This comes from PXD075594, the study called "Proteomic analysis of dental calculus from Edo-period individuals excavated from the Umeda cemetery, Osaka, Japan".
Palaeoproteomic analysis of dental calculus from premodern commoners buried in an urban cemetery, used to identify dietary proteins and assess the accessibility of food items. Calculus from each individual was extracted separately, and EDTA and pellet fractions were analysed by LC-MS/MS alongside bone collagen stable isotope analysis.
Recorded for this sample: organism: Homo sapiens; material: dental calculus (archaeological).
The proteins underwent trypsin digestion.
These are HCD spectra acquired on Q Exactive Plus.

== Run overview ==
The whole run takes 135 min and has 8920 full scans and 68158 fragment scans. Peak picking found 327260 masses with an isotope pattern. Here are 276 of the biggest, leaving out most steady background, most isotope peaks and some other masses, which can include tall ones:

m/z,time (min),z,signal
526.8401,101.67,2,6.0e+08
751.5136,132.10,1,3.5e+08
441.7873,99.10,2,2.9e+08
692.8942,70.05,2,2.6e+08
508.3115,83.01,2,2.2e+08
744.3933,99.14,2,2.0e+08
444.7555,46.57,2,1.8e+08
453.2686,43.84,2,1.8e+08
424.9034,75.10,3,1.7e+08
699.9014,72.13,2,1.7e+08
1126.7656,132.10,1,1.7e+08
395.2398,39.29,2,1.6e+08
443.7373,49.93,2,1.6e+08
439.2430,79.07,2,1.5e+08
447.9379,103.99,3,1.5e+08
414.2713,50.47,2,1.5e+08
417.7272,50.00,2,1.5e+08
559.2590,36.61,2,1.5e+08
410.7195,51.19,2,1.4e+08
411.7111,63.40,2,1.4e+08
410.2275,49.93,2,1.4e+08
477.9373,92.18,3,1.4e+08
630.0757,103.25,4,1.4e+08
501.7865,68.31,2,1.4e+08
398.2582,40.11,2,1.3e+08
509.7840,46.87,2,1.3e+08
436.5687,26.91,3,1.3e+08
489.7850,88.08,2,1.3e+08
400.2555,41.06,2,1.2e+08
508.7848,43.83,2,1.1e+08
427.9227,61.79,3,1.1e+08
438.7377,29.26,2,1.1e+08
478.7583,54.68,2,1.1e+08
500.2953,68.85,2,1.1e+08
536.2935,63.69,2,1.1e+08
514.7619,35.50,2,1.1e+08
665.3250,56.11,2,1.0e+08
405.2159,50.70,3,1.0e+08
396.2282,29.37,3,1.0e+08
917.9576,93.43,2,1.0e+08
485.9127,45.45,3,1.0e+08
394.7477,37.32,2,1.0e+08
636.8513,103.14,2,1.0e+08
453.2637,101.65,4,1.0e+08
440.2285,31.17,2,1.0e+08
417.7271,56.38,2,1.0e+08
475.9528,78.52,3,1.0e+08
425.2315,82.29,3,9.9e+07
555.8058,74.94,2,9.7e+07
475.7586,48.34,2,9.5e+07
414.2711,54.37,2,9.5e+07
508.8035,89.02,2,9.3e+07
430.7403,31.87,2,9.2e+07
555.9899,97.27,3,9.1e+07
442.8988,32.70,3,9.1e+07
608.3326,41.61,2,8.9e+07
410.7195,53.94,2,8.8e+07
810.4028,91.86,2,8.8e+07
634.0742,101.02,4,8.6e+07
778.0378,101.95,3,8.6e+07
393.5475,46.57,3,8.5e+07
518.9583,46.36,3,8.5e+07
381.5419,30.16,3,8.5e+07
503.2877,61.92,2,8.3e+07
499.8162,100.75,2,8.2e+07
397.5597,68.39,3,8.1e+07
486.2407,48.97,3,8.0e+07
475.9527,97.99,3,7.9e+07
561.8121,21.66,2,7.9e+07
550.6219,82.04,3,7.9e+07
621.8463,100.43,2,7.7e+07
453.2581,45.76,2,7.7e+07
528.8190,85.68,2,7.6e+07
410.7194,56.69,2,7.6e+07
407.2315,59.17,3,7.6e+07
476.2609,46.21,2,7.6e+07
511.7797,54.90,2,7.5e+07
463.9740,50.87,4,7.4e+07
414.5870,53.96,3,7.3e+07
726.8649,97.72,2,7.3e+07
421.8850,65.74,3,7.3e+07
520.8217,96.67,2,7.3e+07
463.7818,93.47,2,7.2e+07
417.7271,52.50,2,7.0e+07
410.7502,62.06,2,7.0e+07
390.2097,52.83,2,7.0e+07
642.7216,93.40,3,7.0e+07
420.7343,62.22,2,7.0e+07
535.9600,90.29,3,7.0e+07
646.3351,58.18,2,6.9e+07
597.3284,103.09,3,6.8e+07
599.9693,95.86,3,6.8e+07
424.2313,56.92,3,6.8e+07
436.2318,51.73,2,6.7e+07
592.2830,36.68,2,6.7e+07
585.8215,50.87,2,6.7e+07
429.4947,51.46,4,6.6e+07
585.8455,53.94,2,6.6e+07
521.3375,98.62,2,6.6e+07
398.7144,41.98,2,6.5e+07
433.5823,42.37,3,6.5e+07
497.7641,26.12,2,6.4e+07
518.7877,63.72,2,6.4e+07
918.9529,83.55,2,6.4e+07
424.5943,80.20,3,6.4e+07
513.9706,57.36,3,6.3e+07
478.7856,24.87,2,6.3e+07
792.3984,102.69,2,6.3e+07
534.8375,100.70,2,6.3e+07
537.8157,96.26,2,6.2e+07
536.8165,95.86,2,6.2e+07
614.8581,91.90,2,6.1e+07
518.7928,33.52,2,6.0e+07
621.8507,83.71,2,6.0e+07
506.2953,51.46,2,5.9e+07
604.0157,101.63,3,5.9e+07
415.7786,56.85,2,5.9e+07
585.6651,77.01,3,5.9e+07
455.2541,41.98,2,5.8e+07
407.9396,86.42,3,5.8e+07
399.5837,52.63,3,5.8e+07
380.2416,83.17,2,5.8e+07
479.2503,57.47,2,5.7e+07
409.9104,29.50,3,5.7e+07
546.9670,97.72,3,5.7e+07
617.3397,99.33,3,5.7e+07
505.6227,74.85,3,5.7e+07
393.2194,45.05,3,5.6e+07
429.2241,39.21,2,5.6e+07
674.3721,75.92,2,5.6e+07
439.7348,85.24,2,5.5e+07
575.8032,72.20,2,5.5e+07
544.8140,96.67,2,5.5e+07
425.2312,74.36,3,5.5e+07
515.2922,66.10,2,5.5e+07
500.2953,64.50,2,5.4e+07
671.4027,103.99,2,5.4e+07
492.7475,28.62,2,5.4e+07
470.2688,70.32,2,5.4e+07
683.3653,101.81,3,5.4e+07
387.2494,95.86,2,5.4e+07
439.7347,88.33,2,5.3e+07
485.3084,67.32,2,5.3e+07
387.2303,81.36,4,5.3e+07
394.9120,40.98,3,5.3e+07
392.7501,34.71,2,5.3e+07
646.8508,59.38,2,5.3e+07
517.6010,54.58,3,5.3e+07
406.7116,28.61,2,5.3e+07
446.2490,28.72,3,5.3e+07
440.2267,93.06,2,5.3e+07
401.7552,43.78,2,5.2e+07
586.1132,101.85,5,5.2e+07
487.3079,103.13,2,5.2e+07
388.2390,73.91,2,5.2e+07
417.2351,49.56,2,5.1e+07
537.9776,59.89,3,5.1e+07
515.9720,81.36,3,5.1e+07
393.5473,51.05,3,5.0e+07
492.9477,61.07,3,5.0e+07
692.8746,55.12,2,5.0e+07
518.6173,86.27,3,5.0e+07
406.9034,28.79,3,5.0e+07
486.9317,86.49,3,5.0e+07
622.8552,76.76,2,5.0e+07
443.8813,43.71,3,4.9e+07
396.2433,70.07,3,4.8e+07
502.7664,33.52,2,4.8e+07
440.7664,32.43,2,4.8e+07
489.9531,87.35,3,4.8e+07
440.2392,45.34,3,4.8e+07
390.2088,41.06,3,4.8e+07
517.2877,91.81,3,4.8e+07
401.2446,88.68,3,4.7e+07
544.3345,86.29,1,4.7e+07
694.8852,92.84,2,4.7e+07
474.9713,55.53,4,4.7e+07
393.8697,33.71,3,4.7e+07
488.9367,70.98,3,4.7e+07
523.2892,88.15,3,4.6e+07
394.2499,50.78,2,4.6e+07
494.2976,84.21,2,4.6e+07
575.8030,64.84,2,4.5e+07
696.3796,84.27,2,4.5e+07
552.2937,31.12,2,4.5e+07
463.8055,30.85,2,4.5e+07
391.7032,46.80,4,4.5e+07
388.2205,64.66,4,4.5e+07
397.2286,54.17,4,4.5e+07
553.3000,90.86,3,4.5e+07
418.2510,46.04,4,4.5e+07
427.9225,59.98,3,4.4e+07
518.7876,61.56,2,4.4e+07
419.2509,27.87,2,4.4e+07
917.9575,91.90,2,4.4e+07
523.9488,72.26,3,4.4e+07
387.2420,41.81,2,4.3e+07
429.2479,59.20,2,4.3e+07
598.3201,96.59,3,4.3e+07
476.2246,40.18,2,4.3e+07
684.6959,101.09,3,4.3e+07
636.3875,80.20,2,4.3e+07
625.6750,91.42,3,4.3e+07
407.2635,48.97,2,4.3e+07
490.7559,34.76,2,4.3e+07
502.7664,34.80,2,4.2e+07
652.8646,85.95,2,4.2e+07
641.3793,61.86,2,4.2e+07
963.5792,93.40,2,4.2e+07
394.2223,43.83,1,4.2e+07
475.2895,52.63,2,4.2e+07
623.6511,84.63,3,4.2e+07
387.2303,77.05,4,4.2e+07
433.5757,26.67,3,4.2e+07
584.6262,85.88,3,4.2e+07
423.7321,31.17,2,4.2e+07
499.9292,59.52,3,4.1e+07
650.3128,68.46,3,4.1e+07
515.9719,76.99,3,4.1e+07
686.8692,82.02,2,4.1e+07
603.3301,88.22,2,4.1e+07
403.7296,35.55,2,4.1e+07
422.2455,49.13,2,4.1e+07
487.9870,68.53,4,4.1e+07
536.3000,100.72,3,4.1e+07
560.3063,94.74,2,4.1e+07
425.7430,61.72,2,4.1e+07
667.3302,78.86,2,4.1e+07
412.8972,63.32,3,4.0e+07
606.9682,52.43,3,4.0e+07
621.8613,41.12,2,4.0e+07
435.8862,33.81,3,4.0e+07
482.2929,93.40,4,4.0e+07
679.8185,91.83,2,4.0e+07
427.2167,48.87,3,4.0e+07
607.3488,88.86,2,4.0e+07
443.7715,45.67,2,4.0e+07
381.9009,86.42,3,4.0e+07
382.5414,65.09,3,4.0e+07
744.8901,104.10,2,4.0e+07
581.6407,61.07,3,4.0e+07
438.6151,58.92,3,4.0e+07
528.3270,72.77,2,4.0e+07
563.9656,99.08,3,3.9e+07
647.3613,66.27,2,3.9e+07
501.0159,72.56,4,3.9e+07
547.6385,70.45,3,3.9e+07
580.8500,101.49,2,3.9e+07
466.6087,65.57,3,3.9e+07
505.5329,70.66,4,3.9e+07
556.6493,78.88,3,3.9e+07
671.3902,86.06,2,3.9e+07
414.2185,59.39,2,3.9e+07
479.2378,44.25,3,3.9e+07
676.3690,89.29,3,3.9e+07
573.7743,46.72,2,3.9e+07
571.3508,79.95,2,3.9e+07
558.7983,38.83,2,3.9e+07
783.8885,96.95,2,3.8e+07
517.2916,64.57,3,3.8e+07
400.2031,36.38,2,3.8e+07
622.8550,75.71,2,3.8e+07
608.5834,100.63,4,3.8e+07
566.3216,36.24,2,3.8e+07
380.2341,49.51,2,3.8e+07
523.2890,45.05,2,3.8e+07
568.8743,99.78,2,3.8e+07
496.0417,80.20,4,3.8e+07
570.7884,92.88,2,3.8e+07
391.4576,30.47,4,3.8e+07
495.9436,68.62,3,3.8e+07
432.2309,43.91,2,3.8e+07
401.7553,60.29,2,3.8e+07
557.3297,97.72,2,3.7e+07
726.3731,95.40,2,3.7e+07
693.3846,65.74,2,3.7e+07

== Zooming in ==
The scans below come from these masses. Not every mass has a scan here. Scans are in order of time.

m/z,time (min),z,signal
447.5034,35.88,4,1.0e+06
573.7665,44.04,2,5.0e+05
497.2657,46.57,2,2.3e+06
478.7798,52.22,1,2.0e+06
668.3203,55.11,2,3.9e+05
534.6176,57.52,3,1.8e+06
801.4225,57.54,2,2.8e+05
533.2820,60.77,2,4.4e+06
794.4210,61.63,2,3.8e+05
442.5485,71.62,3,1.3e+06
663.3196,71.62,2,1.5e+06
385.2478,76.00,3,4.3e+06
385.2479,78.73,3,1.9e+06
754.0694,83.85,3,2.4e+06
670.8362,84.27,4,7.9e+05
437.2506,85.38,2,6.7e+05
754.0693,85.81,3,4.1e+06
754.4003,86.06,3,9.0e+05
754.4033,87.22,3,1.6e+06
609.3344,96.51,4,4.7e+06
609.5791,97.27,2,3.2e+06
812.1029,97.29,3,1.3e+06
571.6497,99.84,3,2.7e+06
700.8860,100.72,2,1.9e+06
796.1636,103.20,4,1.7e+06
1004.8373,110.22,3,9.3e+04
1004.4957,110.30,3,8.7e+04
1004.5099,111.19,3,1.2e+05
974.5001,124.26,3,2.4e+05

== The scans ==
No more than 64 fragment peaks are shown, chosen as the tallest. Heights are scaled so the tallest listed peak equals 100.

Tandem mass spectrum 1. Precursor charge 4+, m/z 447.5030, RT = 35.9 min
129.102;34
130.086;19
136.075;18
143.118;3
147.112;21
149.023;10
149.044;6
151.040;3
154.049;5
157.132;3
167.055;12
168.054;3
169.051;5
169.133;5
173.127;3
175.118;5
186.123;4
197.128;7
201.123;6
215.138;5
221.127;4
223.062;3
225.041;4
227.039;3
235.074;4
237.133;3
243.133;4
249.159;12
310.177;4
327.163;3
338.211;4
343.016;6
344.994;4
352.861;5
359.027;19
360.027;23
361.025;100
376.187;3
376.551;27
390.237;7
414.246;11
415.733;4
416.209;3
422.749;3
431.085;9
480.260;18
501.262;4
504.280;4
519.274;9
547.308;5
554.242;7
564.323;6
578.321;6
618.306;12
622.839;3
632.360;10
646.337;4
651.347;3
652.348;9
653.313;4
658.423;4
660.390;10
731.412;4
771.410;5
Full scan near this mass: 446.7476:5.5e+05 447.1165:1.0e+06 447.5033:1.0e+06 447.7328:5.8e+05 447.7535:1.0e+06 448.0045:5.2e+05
Proposed peptide: DRQRFAGKPVIESGVK
Assignment confidence: secure
Interpreted peaks:
- 147.11: y1
- 390.24: y4
- 519.27: y5
- 632.36: y6
- 416.21: b7^2
- 480.26: b8^2
- 352.86: b9^3
- 578.32: b10^2
- 771.41: b14^2
- 129.10: y1-18
- 130.09: y1-17
- 501.26: y5-18

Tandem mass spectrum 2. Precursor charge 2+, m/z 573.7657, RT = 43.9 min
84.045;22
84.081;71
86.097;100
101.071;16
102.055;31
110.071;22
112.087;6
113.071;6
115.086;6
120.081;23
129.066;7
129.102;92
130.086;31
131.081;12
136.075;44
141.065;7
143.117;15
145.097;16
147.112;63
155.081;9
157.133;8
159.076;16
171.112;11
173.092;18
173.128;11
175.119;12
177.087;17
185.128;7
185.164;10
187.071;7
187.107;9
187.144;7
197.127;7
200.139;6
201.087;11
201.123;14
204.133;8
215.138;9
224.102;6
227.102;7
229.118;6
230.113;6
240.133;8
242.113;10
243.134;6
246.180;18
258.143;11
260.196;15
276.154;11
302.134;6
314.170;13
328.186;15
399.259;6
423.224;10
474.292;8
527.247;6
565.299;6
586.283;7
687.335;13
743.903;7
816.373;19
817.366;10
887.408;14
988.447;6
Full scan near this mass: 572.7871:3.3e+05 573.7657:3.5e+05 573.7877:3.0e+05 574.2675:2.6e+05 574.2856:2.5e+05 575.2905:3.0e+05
Proposed peptide: GTTAETYFEK
Assignment confidence: probable
Interpreted peaks:
- 147.11: y1
- 276.15: y2
- 423.22: y3
- 586.28: y4
- 687.34: y5
- 816.37: y6
- 887.41: y7
- 988.45: y8
- 159.08: b2
- 129.10: y1-18
- 130.09: y1-17
- 258.14: y2-18
- 141.07: b2-18
- 242.11: b3-18
- 131.08: a2
- 302.13: internal TAE
- 84.05: Imm-E-18
- 84.08: Imm-K-17
- 102.06: Imm-E
- 120.08: Imm-F
- 136.08: Imm-Y

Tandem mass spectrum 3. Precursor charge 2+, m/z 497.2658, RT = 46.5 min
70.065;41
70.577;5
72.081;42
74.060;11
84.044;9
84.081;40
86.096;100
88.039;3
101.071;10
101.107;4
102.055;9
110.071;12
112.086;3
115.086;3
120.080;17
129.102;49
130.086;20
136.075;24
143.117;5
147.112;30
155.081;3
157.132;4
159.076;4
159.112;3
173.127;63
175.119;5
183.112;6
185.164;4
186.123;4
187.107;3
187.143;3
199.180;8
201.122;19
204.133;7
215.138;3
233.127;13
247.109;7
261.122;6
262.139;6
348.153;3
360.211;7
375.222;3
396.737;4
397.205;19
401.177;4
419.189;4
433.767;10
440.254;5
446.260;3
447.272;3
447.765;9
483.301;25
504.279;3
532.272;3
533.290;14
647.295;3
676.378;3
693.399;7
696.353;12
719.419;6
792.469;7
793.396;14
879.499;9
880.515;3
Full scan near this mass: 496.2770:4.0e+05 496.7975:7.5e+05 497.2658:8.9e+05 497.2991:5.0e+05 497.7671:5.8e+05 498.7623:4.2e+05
Proposed peptide: TVPYSALDK
Assignment confidence: secure
Interpreted peaks:
- 147.11: y1
- 262.14: y2
- 375.22: y3
- 446.26: y4
- 533.29: y5
- 696.35: y6
- 397.21: y7^2
- 201.12: b2
- 129.10: y1-18
- 130.09: y1-17
- 183.11: b2-18
- 74.06: a1
- 173.13: a2
- 159.08: internal SA
- 233.13: internal PY-28
- 261.12: internal PY
- 348.15: internal PYS
- 419.19: internal PYSA
- 532.27: internal PYSAL
- 647.30: internal PYSALD
- 70.07: Imm-P
- 72.08: Imm-V
- 84.08: Imm-K-17
- 86.10: Imm-L/I
- 88.04: Imm-D
- 101.11: Imm-K
- 136.08: Imm-Y

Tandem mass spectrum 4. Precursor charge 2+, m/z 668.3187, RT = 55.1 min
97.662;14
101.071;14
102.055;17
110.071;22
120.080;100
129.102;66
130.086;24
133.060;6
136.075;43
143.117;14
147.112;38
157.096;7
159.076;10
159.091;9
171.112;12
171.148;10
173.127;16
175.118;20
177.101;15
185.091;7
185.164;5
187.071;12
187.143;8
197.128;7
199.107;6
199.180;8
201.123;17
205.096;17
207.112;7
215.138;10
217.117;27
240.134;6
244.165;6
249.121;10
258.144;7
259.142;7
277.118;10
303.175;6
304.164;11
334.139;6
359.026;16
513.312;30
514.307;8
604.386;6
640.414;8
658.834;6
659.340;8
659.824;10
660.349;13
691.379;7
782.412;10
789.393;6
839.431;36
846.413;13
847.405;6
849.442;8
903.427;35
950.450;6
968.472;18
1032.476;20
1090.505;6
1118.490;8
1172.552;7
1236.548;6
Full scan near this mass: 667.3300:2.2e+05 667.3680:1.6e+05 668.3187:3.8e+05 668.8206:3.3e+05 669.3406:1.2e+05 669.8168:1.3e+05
Proposed peptide: VGFEGGQ[+0.9840]M[+15.9949]PLQR
Assignment confidence: secure
Interpreted peaks:
- 175.12: y1
- 303.18: y2
- 513.31: y4
- 660.35: y5
- 789.39: y6
- 846.41: y7
- 903.43: y8
- 1032.48: y9
- 1236.55: y11
- 157.10: b2
- 304.16: b3
- 782.41: y7-64
- 839.43: y8-64
- 968.47: y9-64
- 129.10: a2
- 334.14: internal GFE
- 101.07: Imm-Q
- 102.06: Imm-E
- 120.08: Imm-F

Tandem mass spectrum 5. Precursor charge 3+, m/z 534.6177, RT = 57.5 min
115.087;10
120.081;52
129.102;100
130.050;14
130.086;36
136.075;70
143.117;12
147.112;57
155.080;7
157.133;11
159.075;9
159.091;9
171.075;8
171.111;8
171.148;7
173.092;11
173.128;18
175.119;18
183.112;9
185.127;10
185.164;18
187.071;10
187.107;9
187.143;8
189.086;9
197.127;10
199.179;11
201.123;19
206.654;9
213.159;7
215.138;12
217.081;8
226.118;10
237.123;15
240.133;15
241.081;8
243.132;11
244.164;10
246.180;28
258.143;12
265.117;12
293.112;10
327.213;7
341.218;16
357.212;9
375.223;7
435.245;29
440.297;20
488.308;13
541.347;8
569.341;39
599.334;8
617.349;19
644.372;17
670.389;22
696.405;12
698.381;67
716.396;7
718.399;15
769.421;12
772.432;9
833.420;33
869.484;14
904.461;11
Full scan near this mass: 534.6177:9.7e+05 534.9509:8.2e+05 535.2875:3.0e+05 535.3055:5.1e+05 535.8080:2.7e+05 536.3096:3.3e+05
Proposed peptide: VRALEEAN[+0.9840]TELEVK
Assignment confidence: secure
Interpreted peaks:
- 147.11: y1
- 246.18: y2
- 375.22: y3
- 488.31: y4
- 617.35: y5
- 718.40: y6
- 833.42: y7
- 904.46: y8
- 327.21: b3
- 440.30: b4
- 569.34: b5
- 698.38: b6
- 769.42: b7
- 129.10: y1-18
- 130.09: y1-17
- 357.21: y3-18
- 599.33: y5-18
- 120.08: b2-17^2
- 541.35: a5
- 670.39: a6

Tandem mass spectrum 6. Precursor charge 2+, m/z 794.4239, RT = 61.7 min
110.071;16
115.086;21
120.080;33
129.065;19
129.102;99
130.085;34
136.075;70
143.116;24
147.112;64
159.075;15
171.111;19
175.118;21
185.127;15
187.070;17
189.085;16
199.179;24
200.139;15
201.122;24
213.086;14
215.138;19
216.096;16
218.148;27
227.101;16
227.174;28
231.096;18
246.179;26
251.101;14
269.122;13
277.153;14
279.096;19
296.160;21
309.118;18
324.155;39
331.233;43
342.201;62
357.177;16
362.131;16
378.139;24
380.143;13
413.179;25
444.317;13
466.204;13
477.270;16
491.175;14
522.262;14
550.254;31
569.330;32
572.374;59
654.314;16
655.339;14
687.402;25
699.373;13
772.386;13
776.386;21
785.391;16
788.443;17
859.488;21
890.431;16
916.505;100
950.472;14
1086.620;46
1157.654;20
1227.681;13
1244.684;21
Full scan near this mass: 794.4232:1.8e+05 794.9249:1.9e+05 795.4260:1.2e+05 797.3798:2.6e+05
Proposed peptide: GAGSASAGIGATN[+0.9840]GAIIAK
Assignment confidence: secure
Interpreted peaks:
- 147.11: y1
- 218.15: y2
- 331.23: y3
- 444.32: y4
- 572.37: y6
- 687.40: y7
- 788.44: y8
- 859.49: y9
- 916.51: y10
- 1086.62: y12
- 1157.65: y13
- 1244.68: y14
- 129.07: b2
- 129.10: y1-18
- 130.09: y1-17
- 200.14: y2-18
- 201.12: y2-17
- 413.18: b6-18
- 654.31: b9-18
- 216.10: internal AGS
- 357.18: internal N[+0.9840]GAI

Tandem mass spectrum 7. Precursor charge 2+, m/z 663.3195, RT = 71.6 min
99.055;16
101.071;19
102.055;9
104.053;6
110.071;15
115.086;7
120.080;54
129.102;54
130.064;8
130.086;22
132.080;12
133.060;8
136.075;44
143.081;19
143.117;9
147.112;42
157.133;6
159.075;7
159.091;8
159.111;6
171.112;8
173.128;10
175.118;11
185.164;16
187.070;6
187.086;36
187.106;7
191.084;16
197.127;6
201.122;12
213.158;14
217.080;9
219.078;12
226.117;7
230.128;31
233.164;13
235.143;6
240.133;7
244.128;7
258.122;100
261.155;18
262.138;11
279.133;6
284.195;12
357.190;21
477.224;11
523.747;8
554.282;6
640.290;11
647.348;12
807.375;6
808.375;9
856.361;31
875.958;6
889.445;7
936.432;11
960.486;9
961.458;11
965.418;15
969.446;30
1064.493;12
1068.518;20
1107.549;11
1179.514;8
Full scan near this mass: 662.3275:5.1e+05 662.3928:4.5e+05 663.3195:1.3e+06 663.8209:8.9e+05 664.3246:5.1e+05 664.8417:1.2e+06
Proposed peptide: SMFAWRADVDK
Assignment confidence: probable
Interpreted peaks:
- 147.11: y1
- 262.14: y2
- 889.45: y7
- 960.49: y8
- 1107.55: y9
- 554.28: y9^2
- 219.08: b2
- 965.42: b8
- 1064.49: b9
- 1179.51: b10
- 129.10: y1-18
- 130.09: y1-17
- 244.13: y2-18
- 523.75: b9-18^2
- 191.08: a2
- 104.05: Imm-M
- 120.08: Imm-F
- 159.09: Imm-W

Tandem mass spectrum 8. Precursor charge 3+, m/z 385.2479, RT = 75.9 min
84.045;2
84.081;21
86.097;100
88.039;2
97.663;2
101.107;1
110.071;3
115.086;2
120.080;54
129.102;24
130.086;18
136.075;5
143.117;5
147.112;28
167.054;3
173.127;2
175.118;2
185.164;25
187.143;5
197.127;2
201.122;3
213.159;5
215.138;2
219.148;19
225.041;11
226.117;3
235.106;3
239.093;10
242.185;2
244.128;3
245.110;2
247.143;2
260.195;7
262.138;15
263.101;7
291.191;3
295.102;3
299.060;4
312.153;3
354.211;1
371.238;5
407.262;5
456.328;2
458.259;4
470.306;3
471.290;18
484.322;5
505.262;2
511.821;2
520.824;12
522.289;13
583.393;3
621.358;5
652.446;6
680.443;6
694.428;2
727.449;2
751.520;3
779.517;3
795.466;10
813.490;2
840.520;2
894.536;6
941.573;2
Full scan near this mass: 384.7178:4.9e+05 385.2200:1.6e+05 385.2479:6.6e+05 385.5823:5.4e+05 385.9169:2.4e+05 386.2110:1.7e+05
Proposed peptide: IVTLRIPVDK
Assignment confidence: favoured
Close rivals: IVTIRIPVDK - outside chance
Interpreted peaks, taking the likeliest candidate:
- 147.11: y1
- 262.14: y2
- 458.26: y4
- 727.45: y6
- 840.52: y7
- 941.57: y8
- 471.29: y8^2
- 520.82: y9^2
- 213.16: b2
- 583.39: b5
- 129.10: y1-18
- 130.09: y1-17
- 244.13: y2-18
- 245.11: y2-17
- 511.82: y9-18^2
- 185.16: a2
- 173.13: internal VT-28
- 187.14: internal TL-28
- 197.13: internal PV
- 201.12: internal VT
- 215.14: internal TL
- 312.15: internal PVD
- 371.24: internal TLR
- 470.31: internal VTLR
- 484.32: internal TLRI
- 84.08: Imm-K-17
- 86.10: Imm-L/I
- 88.04: Imm-D
- 101.11: Imm-K

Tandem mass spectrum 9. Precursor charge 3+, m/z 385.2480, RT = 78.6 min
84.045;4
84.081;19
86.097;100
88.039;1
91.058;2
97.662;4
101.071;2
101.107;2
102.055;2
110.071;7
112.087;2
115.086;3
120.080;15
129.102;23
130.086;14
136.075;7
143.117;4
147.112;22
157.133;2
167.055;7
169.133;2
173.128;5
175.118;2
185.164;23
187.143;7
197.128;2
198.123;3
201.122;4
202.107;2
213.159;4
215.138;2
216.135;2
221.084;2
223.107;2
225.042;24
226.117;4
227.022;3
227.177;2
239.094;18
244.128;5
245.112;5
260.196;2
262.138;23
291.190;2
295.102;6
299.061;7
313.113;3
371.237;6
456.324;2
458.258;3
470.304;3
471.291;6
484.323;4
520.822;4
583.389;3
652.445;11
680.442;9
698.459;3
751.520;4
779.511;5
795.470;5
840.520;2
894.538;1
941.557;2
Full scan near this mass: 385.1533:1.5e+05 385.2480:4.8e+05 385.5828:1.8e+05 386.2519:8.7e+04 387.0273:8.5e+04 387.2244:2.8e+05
Proposed peptide: IVTLRIPVDK
Assignment confidence: favoured
Close rivals: IVTIRIPVDK - outside chance
Interpreted peaks, taking the likeliest candidate:
- 147.11: y1
- 262.14: y2
- 458.26: y4
- 840.52: y7
- 471.29: y8^2
- 520.82: y9^2
- 213.16: b2
- 583.39: b5
- 129.10: y1-18
- 130.09: y1-17
- 244.13: y2-18
- 245.11: y2-17
- 185.16: a2
- 169.13: internal PV-28
- 173.13: internal VT-28
- 187.14: internal TL-28
- 197.13: internal PV
- 201.12: internal VT
- 215.14: internal TL
- 371.24: internal TLR
- 470.30: internal VTLR
- 484.32: internal TLRI
- 84.08: Imm-K-17
- 86.10: Imm-L/I
- 88.04: Imm-D
- 101.11: Imm-K
- 112.09: Imm-R-17

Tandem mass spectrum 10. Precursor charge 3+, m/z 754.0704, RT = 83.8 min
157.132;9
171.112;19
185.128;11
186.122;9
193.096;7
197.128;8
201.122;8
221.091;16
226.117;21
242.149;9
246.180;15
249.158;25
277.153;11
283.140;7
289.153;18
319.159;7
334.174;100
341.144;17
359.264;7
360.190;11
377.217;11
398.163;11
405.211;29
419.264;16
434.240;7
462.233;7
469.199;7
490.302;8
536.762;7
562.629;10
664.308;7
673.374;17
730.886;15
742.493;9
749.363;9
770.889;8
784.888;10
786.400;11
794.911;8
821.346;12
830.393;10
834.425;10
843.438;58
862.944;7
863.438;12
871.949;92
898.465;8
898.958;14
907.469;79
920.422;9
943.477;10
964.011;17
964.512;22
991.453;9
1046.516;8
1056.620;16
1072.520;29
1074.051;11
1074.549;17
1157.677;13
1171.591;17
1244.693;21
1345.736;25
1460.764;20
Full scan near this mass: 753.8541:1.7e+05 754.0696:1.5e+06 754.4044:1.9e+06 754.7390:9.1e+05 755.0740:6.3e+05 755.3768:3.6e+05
Proposed peptide: IGYLAGPQDTSTGQERLNLVK
Assignment confidence: secure
Interpreted peaks:
- 246.18: y2
- 359.26: y3
- 742.49: y6
- 1056.62: y9
- 1244.69: y11
- 1345.74: y12
- 673.37: y12^2
- 1460.76: y13
- 730.89: y13^2
- 794.91: y14^2
- 843.44: y15^2
- 871.95: y16^2
- 907.47: y17^2
- 964.01: y18^2
- 1074.05: y20^2
- 171.11: b2
- 334.17: b3
- 786.40: y14-17^2
- 862.94: y16-18^2
- 863.44: y16-17^2
- 898.47: y17-18^2
- 898.96: y17-17^2
- 157.13: internal LA-28
- 185.13: internal LA
- 193.10: internal GY-28
- 221.09: internal GY
- 226.12: internal PQ
- 242.15: internal LAG
- 249.16: internal YL-28
- 277.15: internal YL
- 283.14: internal GPQ
- 341.14: internal PQD
- 398.16: internal GPQD
- 405.21: internal GYLA
- 964.51: y18^2 M+1
- 1074.55: y20^2 M+1

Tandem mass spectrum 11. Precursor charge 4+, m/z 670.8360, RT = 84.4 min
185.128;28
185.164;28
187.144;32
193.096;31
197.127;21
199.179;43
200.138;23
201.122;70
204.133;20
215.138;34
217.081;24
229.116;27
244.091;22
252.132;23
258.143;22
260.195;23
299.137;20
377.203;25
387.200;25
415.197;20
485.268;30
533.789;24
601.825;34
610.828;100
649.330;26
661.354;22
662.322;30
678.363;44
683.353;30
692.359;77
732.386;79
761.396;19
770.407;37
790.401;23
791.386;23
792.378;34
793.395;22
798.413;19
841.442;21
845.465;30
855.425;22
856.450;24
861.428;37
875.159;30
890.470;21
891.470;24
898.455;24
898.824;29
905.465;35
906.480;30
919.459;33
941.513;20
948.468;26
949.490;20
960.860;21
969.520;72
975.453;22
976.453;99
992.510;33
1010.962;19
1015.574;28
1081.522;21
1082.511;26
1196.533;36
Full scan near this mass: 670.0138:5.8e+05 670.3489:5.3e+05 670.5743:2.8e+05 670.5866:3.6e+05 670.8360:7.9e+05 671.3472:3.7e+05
Proposed peptide: HTVSRLFGAPPGYVGYDEGGQLTEK at M+2
Assignment confidence: probable
Interpreted peaks:
- 377.20: y3
- 732.39: y7
- 861.43: y8
- 976.45: y9
- 1196.53: y11
- 969.52: b9
- 485.27: b9^2
- 533.79: b10^2
- 610.83: b12^2
- 692.36: b13^2
- 770.41: b15^2
- 258.14: y2-18
- 601.83: b12-18^2
- 683.35: b13-18^2
- 761.40: b15-18^2
- 244.09: internal EGG
- 252.13: internal PPG
- 415.20: internal PPGY

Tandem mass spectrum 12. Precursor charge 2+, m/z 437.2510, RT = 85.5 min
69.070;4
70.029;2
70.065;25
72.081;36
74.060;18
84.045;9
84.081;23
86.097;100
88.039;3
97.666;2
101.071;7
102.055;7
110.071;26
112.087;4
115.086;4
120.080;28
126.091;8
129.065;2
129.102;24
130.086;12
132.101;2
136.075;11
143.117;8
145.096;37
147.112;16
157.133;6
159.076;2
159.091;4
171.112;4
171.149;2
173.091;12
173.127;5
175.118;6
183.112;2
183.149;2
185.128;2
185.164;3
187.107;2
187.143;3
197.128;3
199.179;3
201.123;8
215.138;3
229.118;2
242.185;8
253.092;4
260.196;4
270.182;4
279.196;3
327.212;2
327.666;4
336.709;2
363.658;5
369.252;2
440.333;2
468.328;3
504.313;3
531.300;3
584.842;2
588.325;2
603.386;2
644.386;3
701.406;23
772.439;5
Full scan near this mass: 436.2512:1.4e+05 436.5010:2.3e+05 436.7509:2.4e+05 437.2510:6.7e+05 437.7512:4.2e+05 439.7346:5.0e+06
Proposed peptide: TAGLRWGL
Assignment confidence: secure
Interpreted peaks:
- 132.10: y1
- 531.30: y4
- 644.39: y5
- 701.41: y6
- 772.44: y7
- 173.09: b2
- 171.11: y2-18
- 74.06: a1
- 145.10: a2
- 327.21: internal GLR
- 86.10: Imm-L/I
- 112.09: Imm-R-17
- 159.09: Imm-W

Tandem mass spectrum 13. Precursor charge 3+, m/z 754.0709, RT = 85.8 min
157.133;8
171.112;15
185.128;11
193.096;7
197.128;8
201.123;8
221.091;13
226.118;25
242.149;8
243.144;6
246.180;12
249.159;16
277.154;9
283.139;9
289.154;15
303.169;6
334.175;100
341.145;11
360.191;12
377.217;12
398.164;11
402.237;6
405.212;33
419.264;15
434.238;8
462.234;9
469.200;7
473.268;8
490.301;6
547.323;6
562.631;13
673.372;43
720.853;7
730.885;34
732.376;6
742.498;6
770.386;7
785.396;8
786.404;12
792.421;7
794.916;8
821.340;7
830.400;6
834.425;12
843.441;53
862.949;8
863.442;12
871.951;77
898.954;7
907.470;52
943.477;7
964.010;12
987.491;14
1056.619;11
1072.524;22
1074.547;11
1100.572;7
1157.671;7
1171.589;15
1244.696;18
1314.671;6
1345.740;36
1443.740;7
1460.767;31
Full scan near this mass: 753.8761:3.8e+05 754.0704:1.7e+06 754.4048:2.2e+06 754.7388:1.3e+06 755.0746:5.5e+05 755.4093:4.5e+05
The same precursor as scan 10, but 2 min later. Shared peaks include scan 10's y12^2, y13, y13^2, y14^2, y15^2, y16^2, y17^2 and y18^2.
Proposed peptide: IGYLAGPQDTSTGQERLNLVK
Assignment confidence: secure
Interpreted peaks:
- 246.18: y2
- 1056.62: y9
- 1244.70: y11
- 1345.74: y12
- 673.37: y12^2
- 1460.77: y13
- 730.89: y13^2
- 794.92: y14^2
- 843.44: y15^2
- 871.95: y16^2
- 907.47: y17^2
- 964.01: y18^2
- 171.11: b2
- 334.18: b3
- 1443.74: y13-17
- 786.40: y14-17^2
- 862.95: y16-18^2
- 863.44: y16-17^2
- 898.95: y17-17^2
- 157.13: internal LA-28
- 185.13: internal LA
- 193.10: internal GY-28
- 221.09: internal GY
- 226.12: internal PQ
- 242.15: internal LAG
- 249.16: internal YL-28
- 277.15: internal YL
- 283.14: internal GPQ
- 341.15: internal PQD
- 398.16: internal GPQD
- 405.21: internal GYLA

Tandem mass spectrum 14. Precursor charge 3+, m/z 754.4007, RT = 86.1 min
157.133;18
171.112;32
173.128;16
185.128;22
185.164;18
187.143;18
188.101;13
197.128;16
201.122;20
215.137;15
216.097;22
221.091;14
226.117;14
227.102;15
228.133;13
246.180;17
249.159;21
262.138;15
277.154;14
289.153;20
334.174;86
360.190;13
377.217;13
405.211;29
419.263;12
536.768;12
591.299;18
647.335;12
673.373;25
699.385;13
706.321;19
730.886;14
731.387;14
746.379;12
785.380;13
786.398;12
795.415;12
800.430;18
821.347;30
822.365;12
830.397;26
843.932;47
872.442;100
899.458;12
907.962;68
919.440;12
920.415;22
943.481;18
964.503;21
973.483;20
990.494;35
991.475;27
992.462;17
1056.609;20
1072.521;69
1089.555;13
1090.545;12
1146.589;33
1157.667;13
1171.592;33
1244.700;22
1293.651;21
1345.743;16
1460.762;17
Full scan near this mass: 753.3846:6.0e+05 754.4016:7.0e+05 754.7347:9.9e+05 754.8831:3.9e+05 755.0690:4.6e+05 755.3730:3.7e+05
Compared with scan 13, this peptide measures about 0.99 Da heavier. Recurring here: scan 13's b3, y2, y9, y11, y12, y12^2, y13 and y13^2. Shifted by that mass, divided by the ion's charge: scan 13's y15^2 to 843.93, y16^2 to 872.44, y17^2 to 907.96, y18^2 to 964.50.
Proposed peptide: IGYLAGPQ[+0.9840]DTSTGQERLNLVK
Assignment confidence: secure
Interpreted peaks:
- 246.18: y2
- 1056.61: y9
- 1157.67: y10
- 1244.70: y11
- 1345.74: y12
- 673.37: y12^2
- 1460.76: y13
- 730.89: y13^2
- 843.93: y15^2
- 872.44: y16^2
- 907.96: y17^2
- 964.50: y18^2
- 171.11: b2
- 334.17: b3
- 786.40: y14-18^2
- 226.12: internal AGP
- 405.21: internal GYLA
- 731.39: y13^2 M+1

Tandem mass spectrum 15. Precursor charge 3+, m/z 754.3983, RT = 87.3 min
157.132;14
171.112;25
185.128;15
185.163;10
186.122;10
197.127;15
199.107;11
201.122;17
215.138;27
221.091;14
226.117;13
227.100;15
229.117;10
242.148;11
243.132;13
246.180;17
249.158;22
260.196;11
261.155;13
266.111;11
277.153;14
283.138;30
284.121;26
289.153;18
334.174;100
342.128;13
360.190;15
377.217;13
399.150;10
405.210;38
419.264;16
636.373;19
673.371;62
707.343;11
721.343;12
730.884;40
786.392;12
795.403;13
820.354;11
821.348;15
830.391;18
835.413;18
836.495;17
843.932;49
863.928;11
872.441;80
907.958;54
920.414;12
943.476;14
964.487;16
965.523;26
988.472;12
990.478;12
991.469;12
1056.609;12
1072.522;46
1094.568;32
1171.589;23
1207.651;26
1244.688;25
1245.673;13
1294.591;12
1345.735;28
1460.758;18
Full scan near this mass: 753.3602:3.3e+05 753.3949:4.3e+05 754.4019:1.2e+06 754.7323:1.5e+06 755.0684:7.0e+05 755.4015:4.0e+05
Same precursor as scan 14. Recurring here: scan 14's y11, y12, y12^2, y13, y13^2, y15^2, y16^2 and y17^2.
Proposed peptide: IGYLAGPQ[+0.9840]DTSTGQERLNLVK
Assignment confidence: secure
Interpreted peaks:
- 246.18: y2
- 1056.61: y9
- 1244.69: y11
- 1345.74: y12
- 673.37: y12^2
- 1460.76: y13
- 730.88: y13^2
- 795.40: y14^2
- 843.93: y15^2
- 872.44: y16^2
- 907.96: y17^2
- 171.11: b2
- 334.17: b3
- 835.41: y15-17^2
- 863.93: y16-17^2
- 157.13: internal LA-28
- 185.13: internal LA
- 199.11: internal PQ[+0.9840]-28
- 221.09: internal GY
- 226.12: internal AGP
- 227.10: internal PQ[+0.9840]
- 242.15: internal LAG
- 249.16: internal YL-28
- 277.15: internal YL
- 284.12: internal GPQ[+0.9840]
- 342.13: internal PQ[+0.9840]D
- 399.15: internal GPQ[+0.9840]D
- 405.21: internal GYLA

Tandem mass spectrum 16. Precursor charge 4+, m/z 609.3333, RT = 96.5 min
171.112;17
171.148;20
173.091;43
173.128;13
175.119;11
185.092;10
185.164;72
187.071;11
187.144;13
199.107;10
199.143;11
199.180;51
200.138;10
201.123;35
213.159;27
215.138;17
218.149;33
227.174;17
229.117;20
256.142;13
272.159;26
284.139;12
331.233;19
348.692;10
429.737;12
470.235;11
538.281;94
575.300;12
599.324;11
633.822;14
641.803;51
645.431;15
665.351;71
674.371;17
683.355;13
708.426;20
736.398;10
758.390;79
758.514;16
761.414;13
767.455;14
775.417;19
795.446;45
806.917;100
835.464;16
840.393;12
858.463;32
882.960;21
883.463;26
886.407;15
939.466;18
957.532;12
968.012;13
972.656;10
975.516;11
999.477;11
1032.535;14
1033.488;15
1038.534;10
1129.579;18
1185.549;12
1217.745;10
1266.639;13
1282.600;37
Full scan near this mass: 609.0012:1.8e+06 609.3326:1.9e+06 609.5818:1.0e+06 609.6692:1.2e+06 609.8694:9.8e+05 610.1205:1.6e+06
Proposed peptide: TAVVEGLSQAIVHGDVPETLRDK
Assignment confidence: probable
Interpreted peaks:
- 761.41: y6
- 858.46: y7
- 429.74: y7^2
- 957.53: y8
- 1129.58: y10
- 1266.64: y11
- 633.82: y11^2
- 683.36: y12^2
- 775.42: y14^2
- 882.96: y16^2
- 968.01: y18^2
- 1032.54: y19^2
- 173.09: b2
- 272.16: b3
- 939.47: b10-17
- 883.46: y16^2 M+1

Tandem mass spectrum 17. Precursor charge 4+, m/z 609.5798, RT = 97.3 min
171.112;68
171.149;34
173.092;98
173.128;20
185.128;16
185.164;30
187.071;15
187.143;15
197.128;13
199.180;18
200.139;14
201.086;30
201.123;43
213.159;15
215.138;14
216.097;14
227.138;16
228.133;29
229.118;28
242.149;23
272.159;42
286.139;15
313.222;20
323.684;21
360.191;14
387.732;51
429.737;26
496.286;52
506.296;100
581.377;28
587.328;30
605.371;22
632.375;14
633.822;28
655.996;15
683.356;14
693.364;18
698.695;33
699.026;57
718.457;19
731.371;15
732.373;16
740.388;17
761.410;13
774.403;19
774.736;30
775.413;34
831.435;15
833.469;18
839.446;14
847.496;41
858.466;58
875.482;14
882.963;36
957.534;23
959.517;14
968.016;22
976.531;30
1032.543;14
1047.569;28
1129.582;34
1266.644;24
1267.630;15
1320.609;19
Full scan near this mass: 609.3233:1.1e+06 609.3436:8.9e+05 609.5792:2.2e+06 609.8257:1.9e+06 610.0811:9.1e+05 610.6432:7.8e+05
Proposed peptide: TAVVEGLSQAIVHGDVPETLRDK at M+1
Assignment confidence: secure
Interpreted peaks:
- 632.38: y5
- 761.41: y6
- 858.47: y7
- 429.74: y7^2
- 957.53: y8
- 1129.58: y10
- 1266.64: y11
- 633.82: y11^2
- 683.36: y12^2
- 775.41: y14^2
- 839.45: y15^2
- 882.96: y16^2
- 968.02: y18^2
- 1032.54: y19^2
- 173.09: b2
- 272.16: b3
- 959.52: y18-17^2
- 286.14: internal VEG

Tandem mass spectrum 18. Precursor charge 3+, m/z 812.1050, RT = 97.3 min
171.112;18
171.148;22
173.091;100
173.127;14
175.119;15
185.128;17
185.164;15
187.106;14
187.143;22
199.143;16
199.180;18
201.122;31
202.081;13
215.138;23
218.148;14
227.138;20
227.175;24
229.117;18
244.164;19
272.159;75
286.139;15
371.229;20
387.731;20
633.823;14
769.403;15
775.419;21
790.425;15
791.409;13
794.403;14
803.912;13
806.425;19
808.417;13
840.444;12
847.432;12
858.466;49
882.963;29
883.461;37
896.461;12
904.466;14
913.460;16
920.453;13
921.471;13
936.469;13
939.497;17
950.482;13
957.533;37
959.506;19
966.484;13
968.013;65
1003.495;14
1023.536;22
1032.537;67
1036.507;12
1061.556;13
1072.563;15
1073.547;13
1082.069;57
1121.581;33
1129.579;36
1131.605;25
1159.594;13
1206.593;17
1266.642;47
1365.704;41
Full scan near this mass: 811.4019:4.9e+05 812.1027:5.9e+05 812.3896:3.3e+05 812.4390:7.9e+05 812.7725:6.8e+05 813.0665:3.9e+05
The same neutral mass as scan 16, in a different charge state. Recurring here: that scan's y8, y10, y11, y11^2, y14^2, y16^2, y18^2 and y19^2.
Proposed peptide: TAVVEGLSQAIVHGDVPETLRDK
Assignment confidence: secure
Interpreted peaks:
- 858.47: y7
- 957.53: y8
- 1072.56: y9
- 1129.58: y10
- 1266.64: y11
- 633.82: y11^2
- 1365.70: y12
- 775.42: y14^2
- 882.96: y16^2
- 939.50: y17^2
- 968.01: y18^2
- 1032.54: y19^2
- 1082.07: y20^2
- 1131.61: y21^2
- 173.09: b2
- 272.16: b3
- 371.23: b4
- 959.51: y18-17^2
- 1023.54: y19-18^2
- 1073.55: y20-17^2
- 244.16: a3
- 806.43: precursor-17^3
- 171.11: internal AV
- 171.15: internal VV-28
- 173.13: internal LS-28
- 185.13: internal AI
- 187.14: internal TL-28
- 199.14: internal VV
- 201.12: internal LS
- 215.14: internal TL
- 229.12: internal VE
- 286.14: internal VEG
- 883.46: y16^2 M+1

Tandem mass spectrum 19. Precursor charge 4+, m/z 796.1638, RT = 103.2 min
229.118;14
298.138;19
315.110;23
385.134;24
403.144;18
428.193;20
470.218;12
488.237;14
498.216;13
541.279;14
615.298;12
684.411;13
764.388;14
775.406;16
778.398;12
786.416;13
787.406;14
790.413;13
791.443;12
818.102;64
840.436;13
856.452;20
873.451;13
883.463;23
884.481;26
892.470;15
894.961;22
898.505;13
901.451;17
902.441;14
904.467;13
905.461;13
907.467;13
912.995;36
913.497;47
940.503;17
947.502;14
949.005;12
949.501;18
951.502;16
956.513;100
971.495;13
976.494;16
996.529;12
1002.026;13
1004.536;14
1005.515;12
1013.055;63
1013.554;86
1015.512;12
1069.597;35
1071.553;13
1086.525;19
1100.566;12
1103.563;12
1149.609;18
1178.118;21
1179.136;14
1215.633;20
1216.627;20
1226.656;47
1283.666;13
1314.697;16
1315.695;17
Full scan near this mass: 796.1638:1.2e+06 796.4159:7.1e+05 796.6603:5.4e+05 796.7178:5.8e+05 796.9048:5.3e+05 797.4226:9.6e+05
Proposed peptide: AEDSIVNPGC[+57.0215]IISGGEVDRTVLGPNVRIDK at M+1
Assignment confidence: probable
Interpreted peaks:
- 898.51: y8
- 684.41: y12^2
- 884.48: y16^2
- 913.00: y17^2
- 956.51: y18^2
- 1013.06: y19^2
- 1069.60: y20^2
- 1149.61: y21^2
- 1178.12: y22^2
- 1226.66: y23^2
- 818.10: y23^3
- 1283.67: y24^2
- 403.14: b4
- 615.30: b6
- 947.50: y18-18^2
- 1004.54: y19-17^2
- 385.13: b4-18
- 498.22: b5-18
- 229.12: internal EV
- 315.11: internal PGC[+57.0215]
- 428.19: internal PGC[+57.0215]I
- 541.28: internal PGC[+57.0215]II
- 913.50: y17^2 M+1
- 1013.55: y19^2 M+1

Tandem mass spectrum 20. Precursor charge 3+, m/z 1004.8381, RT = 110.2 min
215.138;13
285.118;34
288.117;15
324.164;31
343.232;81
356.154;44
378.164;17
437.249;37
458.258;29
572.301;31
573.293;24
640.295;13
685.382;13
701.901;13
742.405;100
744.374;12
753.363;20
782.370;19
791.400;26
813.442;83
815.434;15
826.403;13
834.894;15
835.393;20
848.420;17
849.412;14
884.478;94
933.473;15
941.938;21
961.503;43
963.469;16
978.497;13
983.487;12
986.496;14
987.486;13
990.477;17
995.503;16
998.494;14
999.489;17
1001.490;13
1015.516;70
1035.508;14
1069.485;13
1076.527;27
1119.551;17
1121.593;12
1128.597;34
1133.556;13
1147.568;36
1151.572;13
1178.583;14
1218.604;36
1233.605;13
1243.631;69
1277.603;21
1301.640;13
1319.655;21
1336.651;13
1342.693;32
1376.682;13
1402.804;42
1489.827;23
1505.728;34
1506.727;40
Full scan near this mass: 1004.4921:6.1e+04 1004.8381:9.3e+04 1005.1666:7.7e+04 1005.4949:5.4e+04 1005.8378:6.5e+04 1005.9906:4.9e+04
Proposed peptide: VSHLPAGEGLN[+0.9840]AATGEYVDLMAAGINDPVK at M+2
Assignment confidence: probable
Interpreted peaks:
- 343.23: y3
- 458.26: y4
- 572.30: y5
- 685.38: y6
- 742.41: y7
- 813.44: y8
- 884.48: y9
- 1015.52: y10
- 1128.60: y11
- 1243.63: y12
- 1342.69: y13
- 324.16: b3
- 437.25: b4
- 791.40: b8
- 848.42: b9
- 961.50: b10
- 1076.53: b11
- 1147.57: b12
- 1218.60: b13
- 1319.66: b14
- 1376.68: b15
- 1505.73: b16
- 753.36: b16^2
- 834.89: b17^2
- 941.94: b19^2
- 744.37: y14-18^2
- 1301.64: b14-18
- 288.12: internal TGE
- 378.16: internal YVD
- 835.39: b17^2 M+1
- 1506.73: b16 M+1

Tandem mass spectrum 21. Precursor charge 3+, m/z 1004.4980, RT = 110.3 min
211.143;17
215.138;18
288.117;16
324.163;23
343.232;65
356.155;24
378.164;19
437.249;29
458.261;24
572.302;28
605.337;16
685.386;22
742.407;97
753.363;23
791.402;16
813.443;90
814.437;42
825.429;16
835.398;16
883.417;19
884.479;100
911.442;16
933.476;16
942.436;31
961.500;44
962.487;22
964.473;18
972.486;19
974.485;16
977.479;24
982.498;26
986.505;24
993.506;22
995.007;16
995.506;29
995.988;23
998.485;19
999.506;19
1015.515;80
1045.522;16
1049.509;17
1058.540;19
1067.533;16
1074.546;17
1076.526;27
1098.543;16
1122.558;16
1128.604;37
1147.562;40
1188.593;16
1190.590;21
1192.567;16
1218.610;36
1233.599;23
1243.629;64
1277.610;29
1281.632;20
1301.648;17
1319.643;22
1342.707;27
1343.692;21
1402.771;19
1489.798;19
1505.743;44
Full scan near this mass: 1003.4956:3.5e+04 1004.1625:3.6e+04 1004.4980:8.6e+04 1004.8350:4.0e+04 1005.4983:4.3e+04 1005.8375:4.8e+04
Proposed peptide: VSHLPAGEGLN[+0.9840]AATGEYVDLMAAGINDPVK at M+1
Assignment confidence: probable
Interpreted peaks:
- 343.23: y3
- 458.26: y4
- 572.30: y5
- 685.39: y6
- 742.41: y7
- 813.44: y8
- 884.48: y9
- 1015.52: y10
- 1128.60: y11
- 1243.63: y12
- 1342.71: y13
- 324.16: b3
- 437.25: b4
- 605.34: b6
- 791.40: b8
- 961.50: b10
- 1076.53: b11
- 1147.56: b12
- 1218.61: b13
- 1319.64: b14
- 753.36: b16^2
- 998.49: b20^2
- 1301.65: b14-18
- 1505.74: precursor^2
- 211.14: internal LP
- 288.12: internal TGE
- 378.16: internal YVD

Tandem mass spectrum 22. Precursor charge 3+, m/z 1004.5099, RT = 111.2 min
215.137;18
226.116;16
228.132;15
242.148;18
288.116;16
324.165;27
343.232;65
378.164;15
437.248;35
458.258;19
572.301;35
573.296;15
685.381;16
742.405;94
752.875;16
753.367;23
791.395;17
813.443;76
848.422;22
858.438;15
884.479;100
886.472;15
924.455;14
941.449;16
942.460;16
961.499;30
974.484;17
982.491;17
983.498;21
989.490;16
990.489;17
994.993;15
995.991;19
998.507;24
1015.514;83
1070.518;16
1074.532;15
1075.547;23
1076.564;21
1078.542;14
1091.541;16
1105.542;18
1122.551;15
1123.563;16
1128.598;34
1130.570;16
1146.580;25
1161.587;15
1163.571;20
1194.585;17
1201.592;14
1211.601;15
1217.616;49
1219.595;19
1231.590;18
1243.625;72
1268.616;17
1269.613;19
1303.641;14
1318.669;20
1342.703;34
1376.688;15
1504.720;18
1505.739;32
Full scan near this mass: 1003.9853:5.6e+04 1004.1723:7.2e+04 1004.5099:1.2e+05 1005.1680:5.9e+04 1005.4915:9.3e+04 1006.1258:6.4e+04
Proposed peptide: VSHLPAGEGLNAATGEYVDLMAAGINDPVK at M+2
Assignment confidence: secure
Interpreted peaks:
- 343.23: y3
- 458.26: y4
- 572.30: y5
- 685.38: y6
- 742.41: y7
- 813.44: y8
- 884.48: y9
- 1015.51: y10
- 1128.60: y11
- 1243.63: y12
- 1342.70: y13
- 1505.74: y14
- 324.17: b3
- 437.25: b4
- 791.40: b8
- 848.42: b9
- 961.50: b10
- 1075.55: b11
- 1146.58: b12
- 1217.62: b13
- 1318.67: b14
- 1504.72: b16
- 752.88: b16^2
- 941.45: b19^2
- 1219.60: b25^2
- 989.49: b20-17^2
- 226.12: internal PAG
- 228.13: internal LN
- 242.15: internal AGI
- 288.12: internal TGE
- 378.16: internal YVD

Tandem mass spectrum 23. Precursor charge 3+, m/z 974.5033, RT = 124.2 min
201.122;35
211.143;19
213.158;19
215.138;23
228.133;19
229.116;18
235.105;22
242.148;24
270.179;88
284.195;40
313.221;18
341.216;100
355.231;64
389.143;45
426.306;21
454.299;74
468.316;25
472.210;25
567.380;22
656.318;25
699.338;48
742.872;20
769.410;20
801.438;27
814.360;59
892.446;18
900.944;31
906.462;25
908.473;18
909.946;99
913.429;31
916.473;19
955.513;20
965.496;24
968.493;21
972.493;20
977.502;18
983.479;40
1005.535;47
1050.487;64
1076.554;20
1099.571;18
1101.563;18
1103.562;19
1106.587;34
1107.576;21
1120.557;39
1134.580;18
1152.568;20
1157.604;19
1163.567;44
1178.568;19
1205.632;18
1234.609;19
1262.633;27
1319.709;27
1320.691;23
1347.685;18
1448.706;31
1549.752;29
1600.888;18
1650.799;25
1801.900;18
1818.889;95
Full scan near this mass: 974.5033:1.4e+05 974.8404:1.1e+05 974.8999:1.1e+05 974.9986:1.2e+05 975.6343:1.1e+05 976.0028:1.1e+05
Proposed peptide: AVVALLSDWFPATTGEVIHVDGGLHSTGA at M+1
Assignment confidence: secure
Interpreted peaks:
- 472.21: y5
- 699.34: y8
- 814.36: y9
- 913.43: y10
- 1050.49: y11
- 1163.57: y12
- 1262.63: y13
- 1448.71: y15
- 1549.75: y16
- 1650.80: y17
- 1818.89: y19
- 909.95: y19^2
- 983.48: y20^2
- 270.18: b3
- 341.22: b4
- 454.30: b5
- 567.38: b6
- 955.51: b9
- 900.94: y19-18^2
- 313.22: a4
- 426.31: a5
- 968.49: precursor-17^3
- 201.12: internal LS
- 213.16: internal VI
- 228.13: internal GGL
- 229.12: internal EV
- 284.20: internal VAL
- 389.14: internal SDW

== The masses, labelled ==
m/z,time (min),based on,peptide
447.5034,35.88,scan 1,DRQRFAGKPVIESGVK
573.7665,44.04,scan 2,GTTAETYFEK
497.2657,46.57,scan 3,TVPYSALDK
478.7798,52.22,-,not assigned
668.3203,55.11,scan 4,VGFEGGQ[+0.9840]M[+15.9949]PLQR
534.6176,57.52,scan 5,VRALEEAN[+0.9840]TELEVK
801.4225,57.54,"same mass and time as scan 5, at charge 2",VRALEEAN[+0.9840]TELEVK
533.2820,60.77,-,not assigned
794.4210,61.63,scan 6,GAGSASAGIGATN[+0.9840]GAIIAK
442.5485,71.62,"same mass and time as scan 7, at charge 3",SMFAWRADVDK
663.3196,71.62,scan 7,SMFAWRADVDK
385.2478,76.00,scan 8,IVTLRIPVDK (I or L uncertain)
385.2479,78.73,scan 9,IVTLRIPVDK (I or L uncertain)
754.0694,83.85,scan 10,IGYLAGPQDTSTGQERLNLVK
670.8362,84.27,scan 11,HTVSRLFGAPPGYVGYDEGGQLTEK at M+2
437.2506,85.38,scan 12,TAGLRWGL
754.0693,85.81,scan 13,IGYLAGPQDTSTGQERLNLVK
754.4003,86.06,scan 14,IGYLAGPQ[+0.9840]DTSTGQERLNLVK
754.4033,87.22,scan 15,IGYLAGPQ[+0.9840]DTSTGQERLNLVK
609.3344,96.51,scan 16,TAVVEGLSQAIVHGDVPETLRDK
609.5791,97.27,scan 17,TAVVEGLSQAIVHGDVPETLRDK at M+1
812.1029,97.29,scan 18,TAVVEGLSQAIVHGDVPETLRDK
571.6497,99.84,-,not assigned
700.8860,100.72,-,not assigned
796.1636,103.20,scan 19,AEDSIVNPGC[+57.0215]IISGGEVDRTVLGPNVRIDK at M+1
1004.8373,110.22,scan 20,VSHLPAGEGLN[+0.9840]AATGEYVDLMAAGINDPVK at M+2
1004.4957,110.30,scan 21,VSHLPAGEGLN[+0.9840]AATGEYVDLMAAGINDPVK at M+1
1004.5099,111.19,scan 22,VSHLPAGEGLNAATGEYVDLMAAGINDPVK at M+2
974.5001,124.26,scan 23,AVVALLSDWFPATTGEVIHVDGGLHSTGA at M+1